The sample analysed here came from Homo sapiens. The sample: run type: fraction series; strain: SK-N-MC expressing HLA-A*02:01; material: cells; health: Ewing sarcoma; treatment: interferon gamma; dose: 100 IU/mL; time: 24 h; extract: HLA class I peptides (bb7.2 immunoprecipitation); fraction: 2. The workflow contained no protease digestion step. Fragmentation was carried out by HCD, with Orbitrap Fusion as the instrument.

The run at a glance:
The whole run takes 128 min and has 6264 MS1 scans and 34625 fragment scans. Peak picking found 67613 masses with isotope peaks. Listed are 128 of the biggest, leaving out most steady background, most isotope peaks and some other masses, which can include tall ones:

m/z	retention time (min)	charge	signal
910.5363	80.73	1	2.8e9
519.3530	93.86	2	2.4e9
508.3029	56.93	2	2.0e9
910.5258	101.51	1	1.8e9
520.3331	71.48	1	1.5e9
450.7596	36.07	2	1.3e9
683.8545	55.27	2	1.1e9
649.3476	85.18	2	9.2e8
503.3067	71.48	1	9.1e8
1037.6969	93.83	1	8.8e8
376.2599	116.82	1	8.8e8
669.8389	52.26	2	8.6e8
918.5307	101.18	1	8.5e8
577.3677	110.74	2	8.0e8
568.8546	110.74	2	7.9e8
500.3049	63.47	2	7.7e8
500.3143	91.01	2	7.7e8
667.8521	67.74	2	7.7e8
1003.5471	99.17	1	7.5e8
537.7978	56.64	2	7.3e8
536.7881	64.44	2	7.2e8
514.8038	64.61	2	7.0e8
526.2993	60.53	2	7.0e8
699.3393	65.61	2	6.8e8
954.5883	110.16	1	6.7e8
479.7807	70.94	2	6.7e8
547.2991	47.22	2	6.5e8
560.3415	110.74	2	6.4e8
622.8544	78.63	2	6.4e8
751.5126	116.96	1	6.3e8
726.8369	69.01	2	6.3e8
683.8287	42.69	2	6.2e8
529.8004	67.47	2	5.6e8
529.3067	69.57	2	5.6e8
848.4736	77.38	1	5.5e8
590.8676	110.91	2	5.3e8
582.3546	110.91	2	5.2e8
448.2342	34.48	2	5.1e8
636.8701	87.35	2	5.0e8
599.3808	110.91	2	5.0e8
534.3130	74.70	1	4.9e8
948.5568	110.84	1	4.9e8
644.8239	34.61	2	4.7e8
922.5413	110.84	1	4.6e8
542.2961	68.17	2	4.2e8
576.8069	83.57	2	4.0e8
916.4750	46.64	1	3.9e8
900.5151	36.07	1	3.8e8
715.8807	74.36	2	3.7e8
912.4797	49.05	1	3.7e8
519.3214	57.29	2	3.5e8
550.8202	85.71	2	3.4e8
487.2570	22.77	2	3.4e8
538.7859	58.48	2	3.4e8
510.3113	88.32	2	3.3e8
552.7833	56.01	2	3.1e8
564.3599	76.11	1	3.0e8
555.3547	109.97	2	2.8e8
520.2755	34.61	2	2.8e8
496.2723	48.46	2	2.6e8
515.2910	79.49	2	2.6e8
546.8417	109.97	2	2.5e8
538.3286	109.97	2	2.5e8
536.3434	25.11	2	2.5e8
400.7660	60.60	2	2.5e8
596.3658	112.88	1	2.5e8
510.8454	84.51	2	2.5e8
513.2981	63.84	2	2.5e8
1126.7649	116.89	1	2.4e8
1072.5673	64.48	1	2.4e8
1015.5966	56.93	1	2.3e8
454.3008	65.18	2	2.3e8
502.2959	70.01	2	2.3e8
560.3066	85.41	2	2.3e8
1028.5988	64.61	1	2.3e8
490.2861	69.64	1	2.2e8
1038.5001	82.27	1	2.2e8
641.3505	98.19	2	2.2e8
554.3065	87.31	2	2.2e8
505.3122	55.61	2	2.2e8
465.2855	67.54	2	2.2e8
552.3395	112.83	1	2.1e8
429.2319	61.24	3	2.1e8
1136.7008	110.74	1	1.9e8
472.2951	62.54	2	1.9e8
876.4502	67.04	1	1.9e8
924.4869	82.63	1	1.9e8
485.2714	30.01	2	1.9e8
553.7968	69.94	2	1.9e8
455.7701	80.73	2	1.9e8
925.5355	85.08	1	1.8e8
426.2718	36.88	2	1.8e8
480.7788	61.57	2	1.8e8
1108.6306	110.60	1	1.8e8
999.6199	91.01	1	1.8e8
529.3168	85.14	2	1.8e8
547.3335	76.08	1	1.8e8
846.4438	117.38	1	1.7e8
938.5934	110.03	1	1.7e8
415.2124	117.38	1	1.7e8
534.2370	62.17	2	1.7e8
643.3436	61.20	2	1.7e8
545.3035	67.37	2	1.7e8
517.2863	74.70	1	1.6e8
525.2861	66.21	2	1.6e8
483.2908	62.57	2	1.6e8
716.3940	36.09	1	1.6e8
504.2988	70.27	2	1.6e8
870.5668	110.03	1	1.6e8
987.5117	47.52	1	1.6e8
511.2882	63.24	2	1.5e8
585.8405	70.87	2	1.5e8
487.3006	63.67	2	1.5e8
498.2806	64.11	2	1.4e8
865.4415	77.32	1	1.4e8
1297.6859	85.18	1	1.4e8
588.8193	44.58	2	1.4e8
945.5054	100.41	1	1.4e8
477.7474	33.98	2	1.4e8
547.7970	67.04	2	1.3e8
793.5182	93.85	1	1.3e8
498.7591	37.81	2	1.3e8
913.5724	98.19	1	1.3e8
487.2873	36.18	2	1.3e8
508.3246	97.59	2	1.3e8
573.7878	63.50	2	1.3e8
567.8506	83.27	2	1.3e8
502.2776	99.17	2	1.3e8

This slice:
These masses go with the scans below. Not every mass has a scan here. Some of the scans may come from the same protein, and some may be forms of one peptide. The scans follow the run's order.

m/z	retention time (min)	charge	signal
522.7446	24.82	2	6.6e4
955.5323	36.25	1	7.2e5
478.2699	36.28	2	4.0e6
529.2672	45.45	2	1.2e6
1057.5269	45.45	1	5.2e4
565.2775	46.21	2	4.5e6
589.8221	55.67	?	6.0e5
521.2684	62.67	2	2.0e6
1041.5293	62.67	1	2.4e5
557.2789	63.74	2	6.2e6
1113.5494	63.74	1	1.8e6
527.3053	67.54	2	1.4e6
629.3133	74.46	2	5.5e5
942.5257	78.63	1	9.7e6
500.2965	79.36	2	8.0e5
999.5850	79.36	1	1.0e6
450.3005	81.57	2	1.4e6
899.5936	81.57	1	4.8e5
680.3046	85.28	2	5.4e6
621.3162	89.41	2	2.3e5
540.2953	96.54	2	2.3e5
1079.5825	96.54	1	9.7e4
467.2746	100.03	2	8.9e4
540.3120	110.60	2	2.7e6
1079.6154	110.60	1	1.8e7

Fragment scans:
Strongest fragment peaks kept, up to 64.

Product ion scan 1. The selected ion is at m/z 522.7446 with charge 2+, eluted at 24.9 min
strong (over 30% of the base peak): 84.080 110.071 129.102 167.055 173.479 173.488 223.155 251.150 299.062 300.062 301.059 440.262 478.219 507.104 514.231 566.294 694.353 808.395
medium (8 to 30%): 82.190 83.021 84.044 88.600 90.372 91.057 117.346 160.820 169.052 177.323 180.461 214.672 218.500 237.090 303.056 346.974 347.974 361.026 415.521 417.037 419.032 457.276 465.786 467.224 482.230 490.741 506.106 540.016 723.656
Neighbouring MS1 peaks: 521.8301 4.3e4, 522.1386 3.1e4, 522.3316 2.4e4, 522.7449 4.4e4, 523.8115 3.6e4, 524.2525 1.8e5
Ion assignments:
237.090 → y2 +M(+15.99)A
251.150 → b2 +HL
467.224 → b4 +SE
566.294 → b5 +V
694.353 → b6 +Q
808.395 → b7 +N
478.219 → b8 2+ +M(+15.99)
223.155 → a2
490.741 → precursor-CH4SO 2+
514.231 → precursor-NH3 2+
84.044 → immonium E-H2O
110.071 → immonium H
Best candidate: HLSEVQNM(+15.99)A (99%)
Source protein: Isocitrate dehydrogenase [NAD] subunit beta, mitochondrial (IDH3B, O43837)

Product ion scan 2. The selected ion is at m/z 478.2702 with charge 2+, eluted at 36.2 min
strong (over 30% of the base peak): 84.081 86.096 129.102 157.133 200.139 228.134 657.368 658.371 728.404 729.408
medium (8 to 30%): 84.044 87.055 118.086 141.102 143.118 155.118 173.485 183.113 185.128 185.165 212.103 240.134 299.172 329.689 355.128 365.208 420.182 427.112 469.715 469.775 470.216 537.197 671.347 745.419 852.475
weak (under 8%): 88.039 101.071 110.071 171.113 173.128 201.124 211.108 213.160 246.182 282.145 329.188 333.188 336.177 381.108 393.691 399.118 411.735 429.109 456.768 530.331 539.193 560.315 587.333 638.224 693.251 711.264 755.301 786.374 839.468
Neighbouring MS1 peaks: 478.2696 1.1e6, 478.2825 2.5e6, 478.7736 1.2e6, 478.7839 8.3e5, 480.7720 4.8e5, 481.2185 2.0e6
Ion assignments:
333.188 → y3 +SRA
560.315 → y5 +NI
657.368 → y6 +P
329.188 → y6 2+
728.404 → y7 +A
228.134 → b2 +NI
299.172 → b3 +A
211.108 → b2-NH3
282.145 → b3-NH3
87.055 → a1
200.139 → a2
86.096 → immonium L/I
Best candidate: NIAPNISRA (98%)
Source protein: Serrate RNA effector molecule homolog (SRRT, Q9BXP5)

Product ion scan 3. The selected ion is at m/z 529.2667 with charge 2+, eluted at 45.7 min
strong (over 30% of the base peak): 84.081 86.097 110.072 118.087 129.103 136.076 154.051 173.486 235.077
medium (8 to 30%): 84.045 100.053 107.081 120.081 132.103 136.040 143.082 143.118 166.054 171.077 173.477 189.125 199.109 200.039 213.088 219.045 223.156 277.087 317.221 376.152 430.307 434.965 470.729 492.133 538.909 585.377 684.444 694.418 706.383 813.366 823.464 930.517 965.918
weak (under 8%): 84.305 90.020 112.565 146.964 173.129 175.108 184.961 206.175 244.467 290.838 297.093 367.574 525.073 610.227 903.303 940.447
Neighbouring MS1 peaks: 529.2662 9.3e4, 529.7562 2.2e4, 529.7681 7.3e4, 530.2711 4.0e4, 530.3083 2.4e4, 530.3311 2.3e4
Ion assignments:
118.087 → y1 +V
189.125 → y2 +A
317.221 → y3 +K
430.307 → y4 +L
694.418 → y6 +TY
823.464 → y7 +E
235.077 → b2 +SM(+15.99)
940.447 → b8
470.729 → b8 2+
171.077 → b2-CH4SO
610.227 → b5-H2O
84.045 → immonium E-H2O
84.081 → immonium K-NH3
86.097 → immonium L/I
136.076 → immonium Y
Best candidate: SM(+15.99)ETYLKAV (99%)
Source protein: Iron-responsive element-binding protein 2 (IREB2, P48200)

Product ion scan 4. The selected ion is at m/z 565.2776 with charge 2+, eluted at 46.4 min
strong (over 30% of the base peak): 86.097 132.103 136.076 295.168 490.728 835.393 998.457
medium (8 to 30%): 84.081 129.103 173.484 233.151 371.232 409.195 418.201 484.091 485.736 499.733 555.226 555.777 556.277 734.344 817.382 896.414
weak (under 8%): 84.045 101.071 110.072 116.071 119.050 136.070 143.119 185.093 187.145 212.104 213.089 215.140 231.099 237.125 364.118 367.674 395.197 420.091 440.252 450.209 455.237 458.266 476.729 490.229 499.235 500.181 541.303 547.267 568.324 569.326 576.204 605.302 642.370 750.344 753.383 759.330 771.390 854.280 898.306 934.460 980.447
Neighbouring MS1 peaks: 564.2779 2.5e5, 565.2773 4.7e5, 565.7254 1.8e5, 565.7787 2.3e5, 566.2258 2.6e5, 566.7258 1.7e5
Ion assignments:
132.103 → y1 +L
295.168 → y2 +Y
759.330 → y6
371.232 → b3 +KLE
458.266 → b4 +S
605.302 → b5 +M(+15.99)
734.344 → b6 +E
367.674 → b6 2+
835.393 → b7 +T
418.201 → b7 2+
998.457 → b8 +Y
499.733 → b8 2+
440.252 → b4-H2O
541.303 → b5-CH4SO
771.390 → b7-CH4SO
817.382 → b7-H2O
409.195 → b7-H2O 2+
934.460 → b8-CH4SO
980.447 → b8-H2O
490.728 → b8-H2O 2+
556.277 → precursor-H2O 2+
213.089 → internal-ET-H2O
231.099 → internal-ET
364.118 → internal-ESM(+15.99)
84.045 → immonium E-H2O
84.081 → immonium K-NH3
86.097 → immonium L/I
136.076 → immonium Y
Best candidate: KLESM(+15.99)ETYL (99%)
Source protein: Iron-responsive element-binding protein 2 (IREB2, P48200)

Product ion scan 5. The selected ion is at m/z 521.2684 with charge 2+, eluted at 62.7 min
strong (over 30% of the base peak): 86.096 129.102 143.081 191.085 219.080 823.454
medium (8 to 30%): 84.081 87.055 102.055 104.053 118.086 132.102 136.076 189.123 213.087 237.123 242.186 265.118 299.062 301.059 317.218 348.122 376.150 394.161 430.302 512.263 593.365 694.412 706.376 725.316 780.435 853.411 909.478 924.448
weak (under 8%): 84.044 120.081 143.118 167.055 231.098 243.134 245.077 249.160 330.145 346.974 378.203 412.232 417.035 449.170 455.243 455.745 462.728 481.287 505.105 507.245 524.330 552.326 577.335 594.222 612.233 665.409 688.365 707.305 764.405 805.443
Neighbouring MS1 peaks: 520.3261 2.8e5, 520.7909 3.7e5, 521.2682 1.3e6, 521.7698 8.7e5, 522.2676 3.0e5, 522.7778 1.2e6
Compared with scan 3, this peptide measures about 16.00 Da lighter. Shared peaks include that scan's y1, y2, y3, y4, y6 and y7. Shifted by that mass, divided by the ion's charge: that scan's b2 to 219.080, b8 to 924.448, b8 2+ to 462.728.
Ion assignments:
118.086 → y1 +V
189.123 → y2 +A
317.218 → y3 +K
430.302 → y4 +L
593.365 → y5 +Y
694.412 → y6 +T
823.454 → y7 +E
412.232 → y7 2+
219.080 → b2 +SM
348.122 → b3 +E
449.170 → b4 +T
612.233 → b5 +Y
725.316 → b6 +L
853.411 → b7 +K
924.448 → b8 +A
462.728 → b8 2+
805.443 → y7-H2O
594.222 → b5-H2O
707.305 → b6-H2O
191.085 → a2
512.263 → precursor-H2O 2+
213.087 → internal-ET-H2O
231.098 → internal-ET
237.123 → internal-TY-CO
242.186 → internal-LK
265.118 → internal-TY
376.150 → internal-ETY-H2O
378.203 → internal-TYL
394.161 → internal-ETY
507.245 → internal-ETYL
84.044 → immonium E-H2O
84.081 → immonium K-NH3
86.096 → immonium L/I
102.055 → immonium E
104.053 → immonium M
136.076 → immonium Y
Best candidate: SMETYLKAV (99%)
Source protein: Iron-responsive element-binding protein 2 (IREB2, P48200)

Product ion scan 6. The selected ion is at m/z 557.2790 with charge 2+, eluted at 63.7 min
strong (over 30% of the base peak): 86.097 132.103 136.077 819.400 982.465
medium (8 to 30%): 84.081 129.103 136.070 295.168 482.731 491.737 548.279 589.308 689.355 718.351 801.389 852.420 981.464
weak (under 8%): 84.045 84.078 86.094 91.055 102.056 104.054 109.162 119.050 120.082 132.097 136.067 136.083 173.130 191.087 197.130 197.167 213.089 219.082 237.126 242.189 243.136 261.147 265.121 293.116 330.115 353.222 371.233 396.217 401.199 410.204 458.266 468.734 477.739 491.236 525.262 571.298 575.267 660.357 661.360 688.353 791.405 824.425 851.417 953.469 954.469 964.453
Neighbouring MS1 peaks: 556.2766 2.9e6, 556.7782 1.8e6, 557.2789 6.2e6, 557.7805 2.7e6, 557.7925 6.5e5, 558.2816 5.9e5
Against scan 4, the neutral mass is about 16.00 Da lighter. Shared peaks include scan 4's b3, b4, y1 and y2. Moved by the same mass, divided by the ion's charge: that scan's b5 to 589.308, b6 to 718.351, b7 to 819.400, b7 2+ to 410.204, b8 to 982.465.
Ion assignments:
132.103 → y1 +L
295.168 → y2 +Y
396.217 → y3 +T
525.262 → y4 +E
242.189 → b2 +KL
371.233 → b3 +E
458.266 → b4 +S
589.308 → b5 +M
718.351 → b6 +E
819.400 → b7 +T
410.204 → b7 2+
982.465 → b8 +Y
491.737 → b8 2+
353.222 → b3-H2O
571.298 → b5-H2O
801.389 → b7-H2O
401.199 → b7-H2O 2+
964.453 → b8-H2O
482.731 → b8-H2O 2+
791.405 → a7
954.469 → a8
548.279 → precursor-H2O 2+
191.087 → internal-SM-CO
219.082 → internal-SM
237.126 → internal-TY-CO
243.136 → internal-LE
265.121 → internal-TY
84.045 → immonium E-H2O
84.081 → immonium K-NH3
86.097 → immonium L/I
102.056 → immonium E
104.054 → immonium M
136.077 → immonium Y
Best candidate: KLESMETYL (99%)
Source protein: Iron-responsive element-binding protein 2 (IREB2, P48200)

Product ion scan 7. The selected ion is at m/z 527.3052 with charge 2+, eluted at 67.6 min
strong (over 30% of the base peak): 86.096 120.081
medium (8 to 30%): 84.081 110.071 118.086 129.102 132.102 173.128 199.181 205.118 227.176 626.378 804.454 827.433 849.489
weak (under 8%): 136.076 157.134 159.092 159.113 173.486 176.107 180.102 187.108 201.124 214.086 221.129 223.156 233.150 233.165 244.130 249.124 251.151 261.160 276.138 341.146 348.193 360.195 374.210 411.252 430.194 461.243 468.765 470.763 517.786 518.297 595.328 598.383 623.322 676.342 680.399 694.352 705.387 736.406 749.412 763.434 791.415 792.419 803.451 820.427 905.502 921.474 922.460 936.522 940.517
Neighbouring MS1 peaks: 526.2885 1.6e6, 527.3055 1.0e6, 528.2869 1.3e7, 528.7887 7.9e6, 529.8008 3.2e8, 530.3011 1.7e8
Ion assignments:
118.086 → y1 +V
205.118 → y2 +S
680.399 → y6
827.433 → y7 +M(+15.99)
940.517 → y8 +L
470.763 → y8 2+
227.176 → b2 +IL
374.210 → b3 +M(+15.99)
736.406 → b6 +KSF
849.489 → b7 +L
936.522 → b8 +S
468.765 → b8 2+
187.108 → y2-H2O
763.434 → y7-CH4SO
360.195 → b6-NH3 2+
199.181 → a2
518.297 → precursor-H2O 2+
173.128 → internal-LS-CO
201.124 → internal-LS
233.165 → internal-FL-CO
261.160 → internal-FL
276.138 → internal-M(+15.99)K
348.193 → internal-SFL
84.081 → immonium K-NH3
86.096 → immonium L/I
120.081 → immonium F
Best candidate: ILM(+15.99)KSFLSV (99%)
Source protein: Cell cycle checkpoint control protein RAD9A (RAD9A, Q99638)

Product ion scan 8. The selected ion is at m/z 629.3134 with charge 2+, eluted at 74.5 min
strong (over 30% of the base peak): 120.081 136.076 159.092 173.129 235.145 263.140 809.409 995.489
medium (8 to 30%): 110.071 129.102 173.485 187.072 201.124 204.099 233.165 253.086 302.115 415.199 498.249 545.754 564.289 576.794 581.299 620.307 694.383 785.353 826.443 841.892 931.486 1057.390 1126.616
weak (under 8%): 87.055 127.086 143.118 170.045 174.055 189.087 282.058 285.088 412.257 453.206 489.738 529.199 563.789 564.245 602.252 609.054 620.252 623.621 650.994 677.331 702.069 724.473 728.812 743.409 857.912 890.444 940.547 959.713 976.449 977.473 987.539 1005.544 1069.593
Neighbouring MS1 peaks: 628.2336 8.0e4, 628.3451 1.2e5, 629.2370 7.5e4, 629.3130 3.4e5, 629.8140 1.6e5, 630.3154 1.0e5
Ion assignments:
253.086 → y2 +M(+15.99)S
453.206 → y4 +SI
581.299 → y5 +K
694.383 → y6 +I
809.409 → y7 +D
995.489 → y8 +W
498.249 → y8 2+
263.140 → b2 +YV
564.245 → b4 +WD
677.331 → b5 +I
1005.544 → b8 +KSI
576.794 → b9 2+ +M(+15.99)
189.087 → y2-CH4SO
931.486 → y8-CH4SO
977.473 → y8-H2O
489.738 → y8-NH3 2+
987.539 → b8-H2O
235.145 → a2
620.307 → precursor-H2O 2+
173.129 → internal-SI-CO
201.124 → internal-SI
302.115 → internal-WD
415.199 → internal-WDI
136.076 → immonium Y
159.092 → immonium W
Best candidate: YVWDIKSIM(+15.99)S (99%)
Source protein: Protein O-GlcNAcase (OGA, O60502)

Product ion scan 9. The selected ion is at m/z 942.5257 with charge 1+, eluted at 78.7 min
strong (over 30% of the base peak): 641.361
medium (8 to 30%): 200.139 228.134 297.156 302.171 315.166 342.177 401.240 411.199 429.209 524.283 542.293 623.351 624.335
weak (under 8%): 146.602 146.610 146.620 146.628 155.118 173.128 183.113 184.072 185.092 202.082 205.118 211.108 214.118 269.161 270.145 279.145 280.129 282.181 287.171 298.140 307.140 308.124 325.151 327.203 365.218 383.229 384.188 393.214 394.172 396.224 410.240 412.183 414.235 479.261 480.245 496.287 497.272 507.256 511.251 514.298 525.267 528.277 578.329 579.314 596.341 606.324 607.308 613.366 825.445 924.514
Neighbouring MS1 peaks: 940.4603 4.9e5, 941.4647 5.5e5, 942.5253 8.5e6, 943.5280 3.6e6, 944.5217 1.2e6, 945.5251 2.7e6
Ion assignments:
205.118 → y2 +SV
302.171 → y3 +P
401.240 → y4 +V
228.134 → b2 +NL
342.177 → b3 +N
429.209 → b4 +S
542.293 → b5 +I
641.361 → b6 +V
825.445 → b8 +PS
383.229 → y4-H2O
411.199 → b4-H2O
412.183 → b4-NH3
524.283 → b5-H2O
525.267 → b5-NH3
623.351 → b6-H2O
624.335 → b6-NH3
200.139 → a2
514.298 → a5
613.366 → a6
924.514 → precursor-H2O
184.072 → internal-NS-H2O
185.092 → internal-PS
202.082 → internal-NS
297.156 → internal-LNS-H2O
315.166 → internal-LNS
414.235 → internal-NSIV
Best candidate: NLNSIVPSV (99%)
Source protein: Iron-responsive element-binding protein 2 (IREB2, P48200)

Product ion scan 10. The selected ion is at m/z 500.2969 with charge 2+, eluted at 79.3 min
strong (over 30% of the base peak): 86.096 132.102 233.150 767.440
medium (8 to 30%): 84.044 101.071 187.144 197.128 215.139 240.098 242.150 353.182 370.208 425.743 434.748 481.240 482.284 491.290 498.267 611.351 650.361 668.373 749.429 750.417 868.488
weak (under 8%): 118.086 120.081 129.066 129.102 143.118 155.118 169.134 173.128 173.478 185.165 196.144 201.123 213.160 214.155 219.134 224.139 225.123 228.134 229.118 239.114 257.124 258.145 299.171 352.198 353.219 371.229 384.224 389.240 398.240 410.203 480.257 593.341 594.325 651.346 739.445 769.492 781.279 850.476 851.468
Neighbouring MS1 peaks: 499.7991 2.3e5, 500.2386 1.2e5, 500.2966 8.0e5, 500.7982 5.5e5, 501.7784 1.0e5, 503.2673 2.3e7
Ion assignments:
132.102 → y1 +L
233.150 → y2 +T
389.240 → y4 +GV
242.150 → b2 +QL
370.208 → b3 +Q
498.267 → b4 +Q
611.351 → b5 +L
668.373 → b6 +G
767.440 → b7 +V
868.488 → b8 +T
215.139 → y2-H2O
371.229 → y4-H2O
224.139 → b2-H2O
225.123 → b2-NH3
352.198 → b3-H2O
353.182 → b3-NH3
480.257 → b4-H2O
481.240 → b4-NH3
593.341 → b5-H2O
594.325 → b5-NH3
650.361 → b6-H2O
651.346 → b6-NH3
749.429 → b7-H2O
750.417 → b7-NH3
850.476 → b8-H2O
851.468 → b8-NH3
101.071 → a1
214.155 → a2
739.445 → a7
491.290 → precursor-H2O 2+
173.128 → internal-VT-CO
201.123 → internal-VT
257.124 → internal-QQ
258.145 → internal-GVT
299.171 → internal-QLG
398.240 → internal-QLGV
84.044 → immonium Q-NH3
86.096 → immonium L/I
Best candidate: QLQQLGVTL (99%)
Source protein: Nucleoporin p54 (NUP54, Q7Z3B4)

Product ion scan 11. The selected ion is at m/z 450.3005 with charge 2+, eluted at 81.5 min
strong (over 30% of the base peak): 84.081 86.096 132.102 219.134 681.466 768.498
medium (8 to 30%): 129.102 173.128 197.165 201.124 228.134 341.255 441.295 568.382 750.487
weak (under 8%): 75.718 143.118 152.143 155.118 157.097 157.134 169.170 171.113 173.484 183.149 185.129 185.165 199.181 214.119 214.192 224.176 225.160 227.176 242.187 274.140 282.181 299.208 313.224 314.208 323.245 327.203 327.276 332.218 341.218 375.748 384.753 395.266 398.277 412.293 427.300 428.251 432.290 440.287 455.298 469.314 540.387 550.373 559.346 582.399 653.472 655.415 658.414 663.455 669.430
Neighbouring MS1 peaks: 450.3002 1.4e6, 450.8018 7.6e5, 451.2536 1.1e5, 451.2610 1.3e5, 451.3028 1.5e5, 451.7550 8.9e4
Ion assignments:
132.102 → y1 +L
219.134 → y2 +S
332.218 → y3 +L
559.346 → y6 +GGL
658.414 → y7 +V
242.187 → b2 +KL
341.255 → b3 +V
398.277 → b4 +G
455.298 → b5 +G
568.382 → b6 +L
681.466 → b7 +L
768.498 → b8 +S
384.753 → b8 2+
201.124 → y2-H2O
314.208 → y3-H2O
224.176 → b2-H2O
225.160 → b2-NH3
323.245 → b3-H2O
550.373 → b6-H2O
663.455 → b7-H2O
750.487 → b8-H2O
375.748 → b8-H2O 2+
214.192 → a2
427.300 → a5
540.387 → a6
653.472 → a7
441.295 → precursor-H2O 2+
129.102 → internal-VG-CO
143.118 → internal-GL-CO
157.097 → internal-VG
171.113 → internal-GL
199.181 → internal-LL-CO
214.119 → internal-VGG
227.176 → internal-LL
228.134 → internal-GGL
327.203 → internal-LVGG
341.218 → internal-GGLL
84.081 → immonium K-NH3
86.096 → immonium L/I
Best candidate: KLVGGLLSL (98%)
Source protein: Protein O-GlcNAcase (OGA, O60502)

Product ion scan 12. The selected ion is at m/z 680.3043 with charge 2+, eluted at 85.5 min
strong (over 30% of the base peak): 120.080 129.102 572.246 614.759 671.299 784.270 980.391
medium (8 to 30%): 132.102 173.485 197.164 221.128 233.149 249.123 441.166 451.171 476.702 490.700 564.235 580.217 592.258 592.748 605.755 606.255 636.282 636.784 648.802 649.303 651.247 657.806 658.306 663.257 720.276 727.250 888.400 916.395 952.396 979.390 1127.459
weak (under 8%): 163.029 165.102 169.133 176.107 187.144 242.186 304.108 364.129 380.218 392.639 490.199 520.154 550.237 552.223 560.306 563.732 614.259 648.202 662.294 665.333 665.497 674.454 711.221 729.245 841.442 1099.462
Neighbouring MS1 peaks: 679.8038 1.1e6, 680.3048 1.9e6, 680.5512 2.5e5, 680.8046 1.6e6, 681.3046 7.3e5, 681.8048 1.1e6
Ion assignments: no ion series assigned
Best candidate: no peptide assigned

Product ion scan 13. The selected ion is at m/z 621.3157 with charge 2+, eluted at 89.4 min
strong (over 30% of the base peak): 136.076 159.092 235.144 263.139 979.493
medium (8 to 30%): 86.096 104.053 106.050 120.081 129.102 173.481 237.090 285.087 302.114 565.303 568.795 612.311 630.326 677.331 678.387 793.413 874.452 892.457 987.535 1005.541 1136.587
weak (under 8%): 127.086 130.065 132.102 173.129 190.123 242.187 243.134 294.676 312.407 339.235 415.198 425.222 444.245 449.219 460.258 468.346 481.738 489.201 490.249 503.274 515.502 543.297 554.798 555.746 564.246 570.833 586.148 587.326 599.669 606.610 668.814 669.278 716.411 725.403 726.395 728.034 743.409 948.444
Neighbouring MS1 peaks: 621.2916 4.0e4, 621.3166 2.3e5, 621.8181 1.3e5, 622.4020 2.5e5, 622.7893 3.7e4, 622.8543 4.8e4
Relative to scan 8, this peptide measures about 16.00 Da lighter. Recurring here: scan 8's b2, b4, b5 and b8. Shifted by that mass, divided by the ion's charge: scan 8's b9 2+ to 568.795, y2 to 237.090, y5 to 565.303, y6 to 678.387, y7 to 793.413.
Ion assignments:
106.050 → y1 +S
237.090 → y2 +M
565.303 → y5 +KSI
678.387 → y6 +I
793.413 → y7 +D
979.493 → y8 +W
490.249 → y8 2+
263.139 → b2 +YV
449.219 → b3 +W
564.246 → b4 +D
677.331 → b5 +I
892.457 → b7 +KS
1005.541 → b8 +I
503.274 → b8 2+
1136.587 → b9 +M
568.795 → b9 2+
481.738 → y8-NH3 2+
874.452 → b7-H2O
987.535 → b8-H2O
235.144 → a2
612.311 → precursor-H2O 2+
242.187 → internal-IK
302.114 → internal-WD
415.198 → internal-WDI
444.245 → internal-DIKS
460.258 → internal-KSIM
543.297 → internal-WDIK
86.096 → immonium L/I
104.053 → immonium M
136.076 → immonium Y
159.092 → immonium W
Best candidate: YVWDIKSIMS (99%)
Source protein: Protein O-GlcNAcase (OGA, O60502)

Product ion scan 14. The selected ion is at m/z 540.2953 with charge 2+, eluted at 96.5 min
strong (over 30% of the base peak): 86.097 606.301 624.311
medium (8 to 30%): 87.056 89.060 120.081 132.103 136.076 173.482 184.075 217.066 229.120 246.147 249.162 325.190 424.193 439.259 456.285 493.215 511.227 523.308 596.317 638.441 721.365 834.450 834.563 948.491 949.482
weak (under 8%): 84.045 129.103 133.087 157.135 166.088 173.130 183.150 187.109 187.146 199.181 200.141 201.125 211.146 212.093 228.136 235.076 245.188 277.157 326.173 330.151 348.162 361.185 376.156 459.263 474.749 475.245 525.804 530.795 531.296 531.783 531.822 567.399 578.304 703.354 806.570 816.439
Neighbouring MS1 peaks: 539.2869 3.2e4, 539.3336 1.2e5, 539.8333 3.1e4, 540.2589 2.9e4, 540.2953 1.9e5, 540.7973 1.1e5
Ion assignments:
132.103 → y1 +L
246.147 → y2 +N
456.285 → y4 +PL
277.157 → b2 +YI
424.193 → b3 +M(+15.99)
511.227 → b4 +S
624.311 → b5 +L
721.365 → b6 +P
834.450 → b7 +L
948.491 → b8 +N
228.136 → y2-H2O
229.120 → y2-NH3
439.259 → y4-NH3
493.215 → b4-H2O
606.301 → b5-H2O
703.354 → b6-H2O
816.439 → b7-H2O
249.162 → a2
596.317 → a5
531.296 → precursor-H2O 2+
531.783 → precursor-NH3 2+
173.130 → internal-SL-CO
183.150 → internal-LP-CO
201.125 → internal-SL
211.146 → internal-LP
217.066 → internal-M(+15.99)S-H2O
235.076 → internal-M(+15.99)S
325.190 → internal-PLN
330.151 → internal-IM(+15.99)S-H2O
348.162 → internal-IM(+15.99)S
86.097 → immonium L/I
87.056 → immonium N
136.076 → immonium Y
Best candidate: YIM(+15.99)SLPLNL (99%)
Source protein: Conserved oligomeric Golgi complex subunit 7 (COG7, P83436)

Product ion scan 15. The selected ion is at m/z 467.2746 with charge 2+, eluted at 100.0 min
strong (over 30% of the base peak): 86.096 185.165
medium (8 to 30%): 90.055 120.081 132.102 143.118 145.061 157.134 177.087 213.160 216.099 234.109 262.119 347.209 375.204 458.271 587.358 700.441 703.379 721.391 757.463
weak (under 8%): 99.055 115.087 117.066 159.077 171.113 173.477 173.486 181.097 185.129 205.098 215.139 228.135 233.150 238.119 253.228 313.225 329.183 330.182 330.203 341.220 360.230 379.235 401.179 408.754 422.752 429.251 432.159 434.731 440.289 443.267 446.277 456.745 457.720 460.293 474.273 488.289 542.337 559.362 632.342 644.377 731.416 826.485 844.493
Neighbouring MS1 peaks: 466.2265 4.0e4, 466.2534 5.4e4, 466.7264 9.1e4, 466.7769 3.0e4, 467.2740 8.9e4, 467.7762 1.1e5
Ion assignments:
90.055 → y1 +A
177.087 → y2 +S
234.109 → y3 +G
721.391 → y8
213.160 → b2 +VL
360.230 → b3 +F
474.273 → b5 +GG
587.358 → b6 +L
700.441 → b7 +I
757.463 → b8 +G
844.493 → b9 +S
159.077 → y2-H2O
216.099 → y3-H2O
329.183 → y4-H2O
703.379 → y8-H2O
826.485 → b9-H2O
185.165 → a2
446.277 → a5
559.362 → a6
458.271 → precursor-H2O 2+
117.066 → internal-GS-CO
143.118 → internal-GL-CO
145.061 → internal-GS
171.113 → internal-GL
205.098 → internal-FG
228.135 → internal-GGL
262.119 → internal-FGG
341.220 → internal-GGLI
375.204 → internal-LFGG
86.096 → immonium L/I
120.081 → immonium F
Best candidate: VLFGGLIGSA (99%)
Source protein: Major facilitator superfamily domain-containing protein 10 (MFSD10, Q14728)

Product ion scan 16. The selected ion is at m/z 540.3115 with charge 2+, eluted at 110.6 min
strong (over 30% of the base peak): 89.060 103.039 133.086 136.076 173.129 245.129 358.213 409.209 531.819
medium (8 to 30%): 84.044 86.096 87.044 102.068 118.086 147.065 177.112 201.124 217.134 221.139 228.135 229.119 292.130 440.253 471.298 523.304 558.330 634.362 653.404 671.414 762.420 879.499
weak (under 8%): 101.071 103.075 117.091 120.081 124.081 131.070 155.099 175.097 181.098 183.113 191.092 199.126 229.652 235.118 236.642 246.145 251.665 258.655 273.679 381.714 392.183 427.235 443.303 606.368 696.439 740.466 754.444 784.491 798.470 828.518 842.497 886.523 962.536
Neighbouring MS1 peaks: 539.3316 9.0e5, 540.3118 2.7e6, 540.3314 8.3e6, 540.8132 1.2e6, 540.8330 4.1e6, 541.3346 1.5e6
Ion assignments:
118.086 → y1 +V
246.145 → y2 +Q
409.209 → y3 +Y
879.499 → y7
201.124 → b2 +SL
558.330 → b5 +PFL
671.414 → b6 +I
962.536 → b8 +YQ
228.135 → y2-H2O
229.119 → y2-NH3
392.183 → y3-NH3
183.113 → b2-H2O
427.235 → b4-H2O
653.404 → b6-H2O
173.129 → a2
358.213 → internal-LPF
471.298 → internal-LPFL
634.362 → internal-PFLIY
762.420 → internal-PFLIYQ
84.044 → immonium Q-NH3
86.096 → immonium L/I
101.071 → immonium Q
120.081 → immonium F
136.076 → immonium Y
Best candidate: SLPFLIYQV (99%)
Source protein: Neuropeptide Y receptor type 1 (NPY1R, P25929)

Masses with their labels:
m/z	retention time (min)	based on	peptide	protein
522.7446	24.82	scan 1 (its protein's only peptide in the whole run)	HLSEVQNM(+15.99)A	IDH3B (rests on one peptide)
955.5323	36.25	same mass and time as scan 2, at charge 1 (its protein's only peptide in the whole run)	NIAPNISRA	SRRT (rests on one peptide)
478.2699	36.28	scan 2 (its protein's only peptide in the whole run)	NIAPNISRA	SRRT (rests on one peptide)
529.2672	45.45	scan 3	SM(+15.99)ETYLKAV	IREB2
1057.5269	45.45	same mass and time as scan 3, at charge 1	SM(+15.99)ETYLKAV	IREB2
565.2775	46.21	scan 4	KLESM(+15.99)ETYL	IREB2
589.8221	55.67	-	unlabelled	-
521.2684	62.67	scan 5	SMETYLKAV	IREB2
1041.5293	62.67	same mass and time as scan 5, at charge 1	SMETYLKAV	IREB2
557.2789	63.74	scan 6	KLESMETYL	IREB2
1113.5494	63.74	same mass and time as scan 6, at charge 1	KLESMETYL	IREB2
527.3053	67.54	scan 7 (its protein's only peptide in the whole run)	ILM(+15.99)KSFLSV	RAD9A (rests on one peptide)
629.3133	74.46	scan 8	YVWDIKSIM(+15.99)S	OGA
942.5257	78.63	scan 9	NLNSIVPSV	IREB2
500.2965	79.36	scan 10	QLQQLGVTL	NUP54
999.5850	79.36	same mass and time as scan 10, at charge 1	QLQQLGVTL	NUP54
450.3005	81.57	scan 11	KLVGGLLSL	OGA
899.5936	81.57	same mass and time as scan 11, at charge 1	KLVGGLLSL	OGA
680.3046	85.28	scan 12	unlabelled	-
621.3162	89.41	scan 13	YVWDIKSIMS	OGA
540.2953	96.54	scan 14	YIM(+15.99)SLPLNL	COG7
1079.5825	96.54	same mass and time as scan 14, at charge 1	YIM(+15.99)SLPLNL	COG7
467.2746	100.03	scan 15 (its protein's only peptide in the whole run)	VLFGGLIGSA	MFSD10 (rests on one peptide)
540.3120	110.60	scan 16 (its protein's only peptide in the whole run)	SLPFLIYQV	NPY1R (rests on one peptide)
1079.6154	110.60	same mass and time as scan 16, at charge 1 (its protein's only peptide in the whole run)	SLPFLIYQV	NPY1R (rests on one peptide)

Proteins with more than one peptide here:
- Scans 3, 4, 5, 6 and 9: 3 peptides of Iron-responsive element-binding protein 2 (IREB2, P48200). These scans cover residues 404-415 and 437-445 of its 963 residues.
- Scans 8, 11 and 13: 2 peptides of Protein O-GlcNAcase (OGA, O60502). These scans cover residues 643-652 and 754-762 of its 916 residues.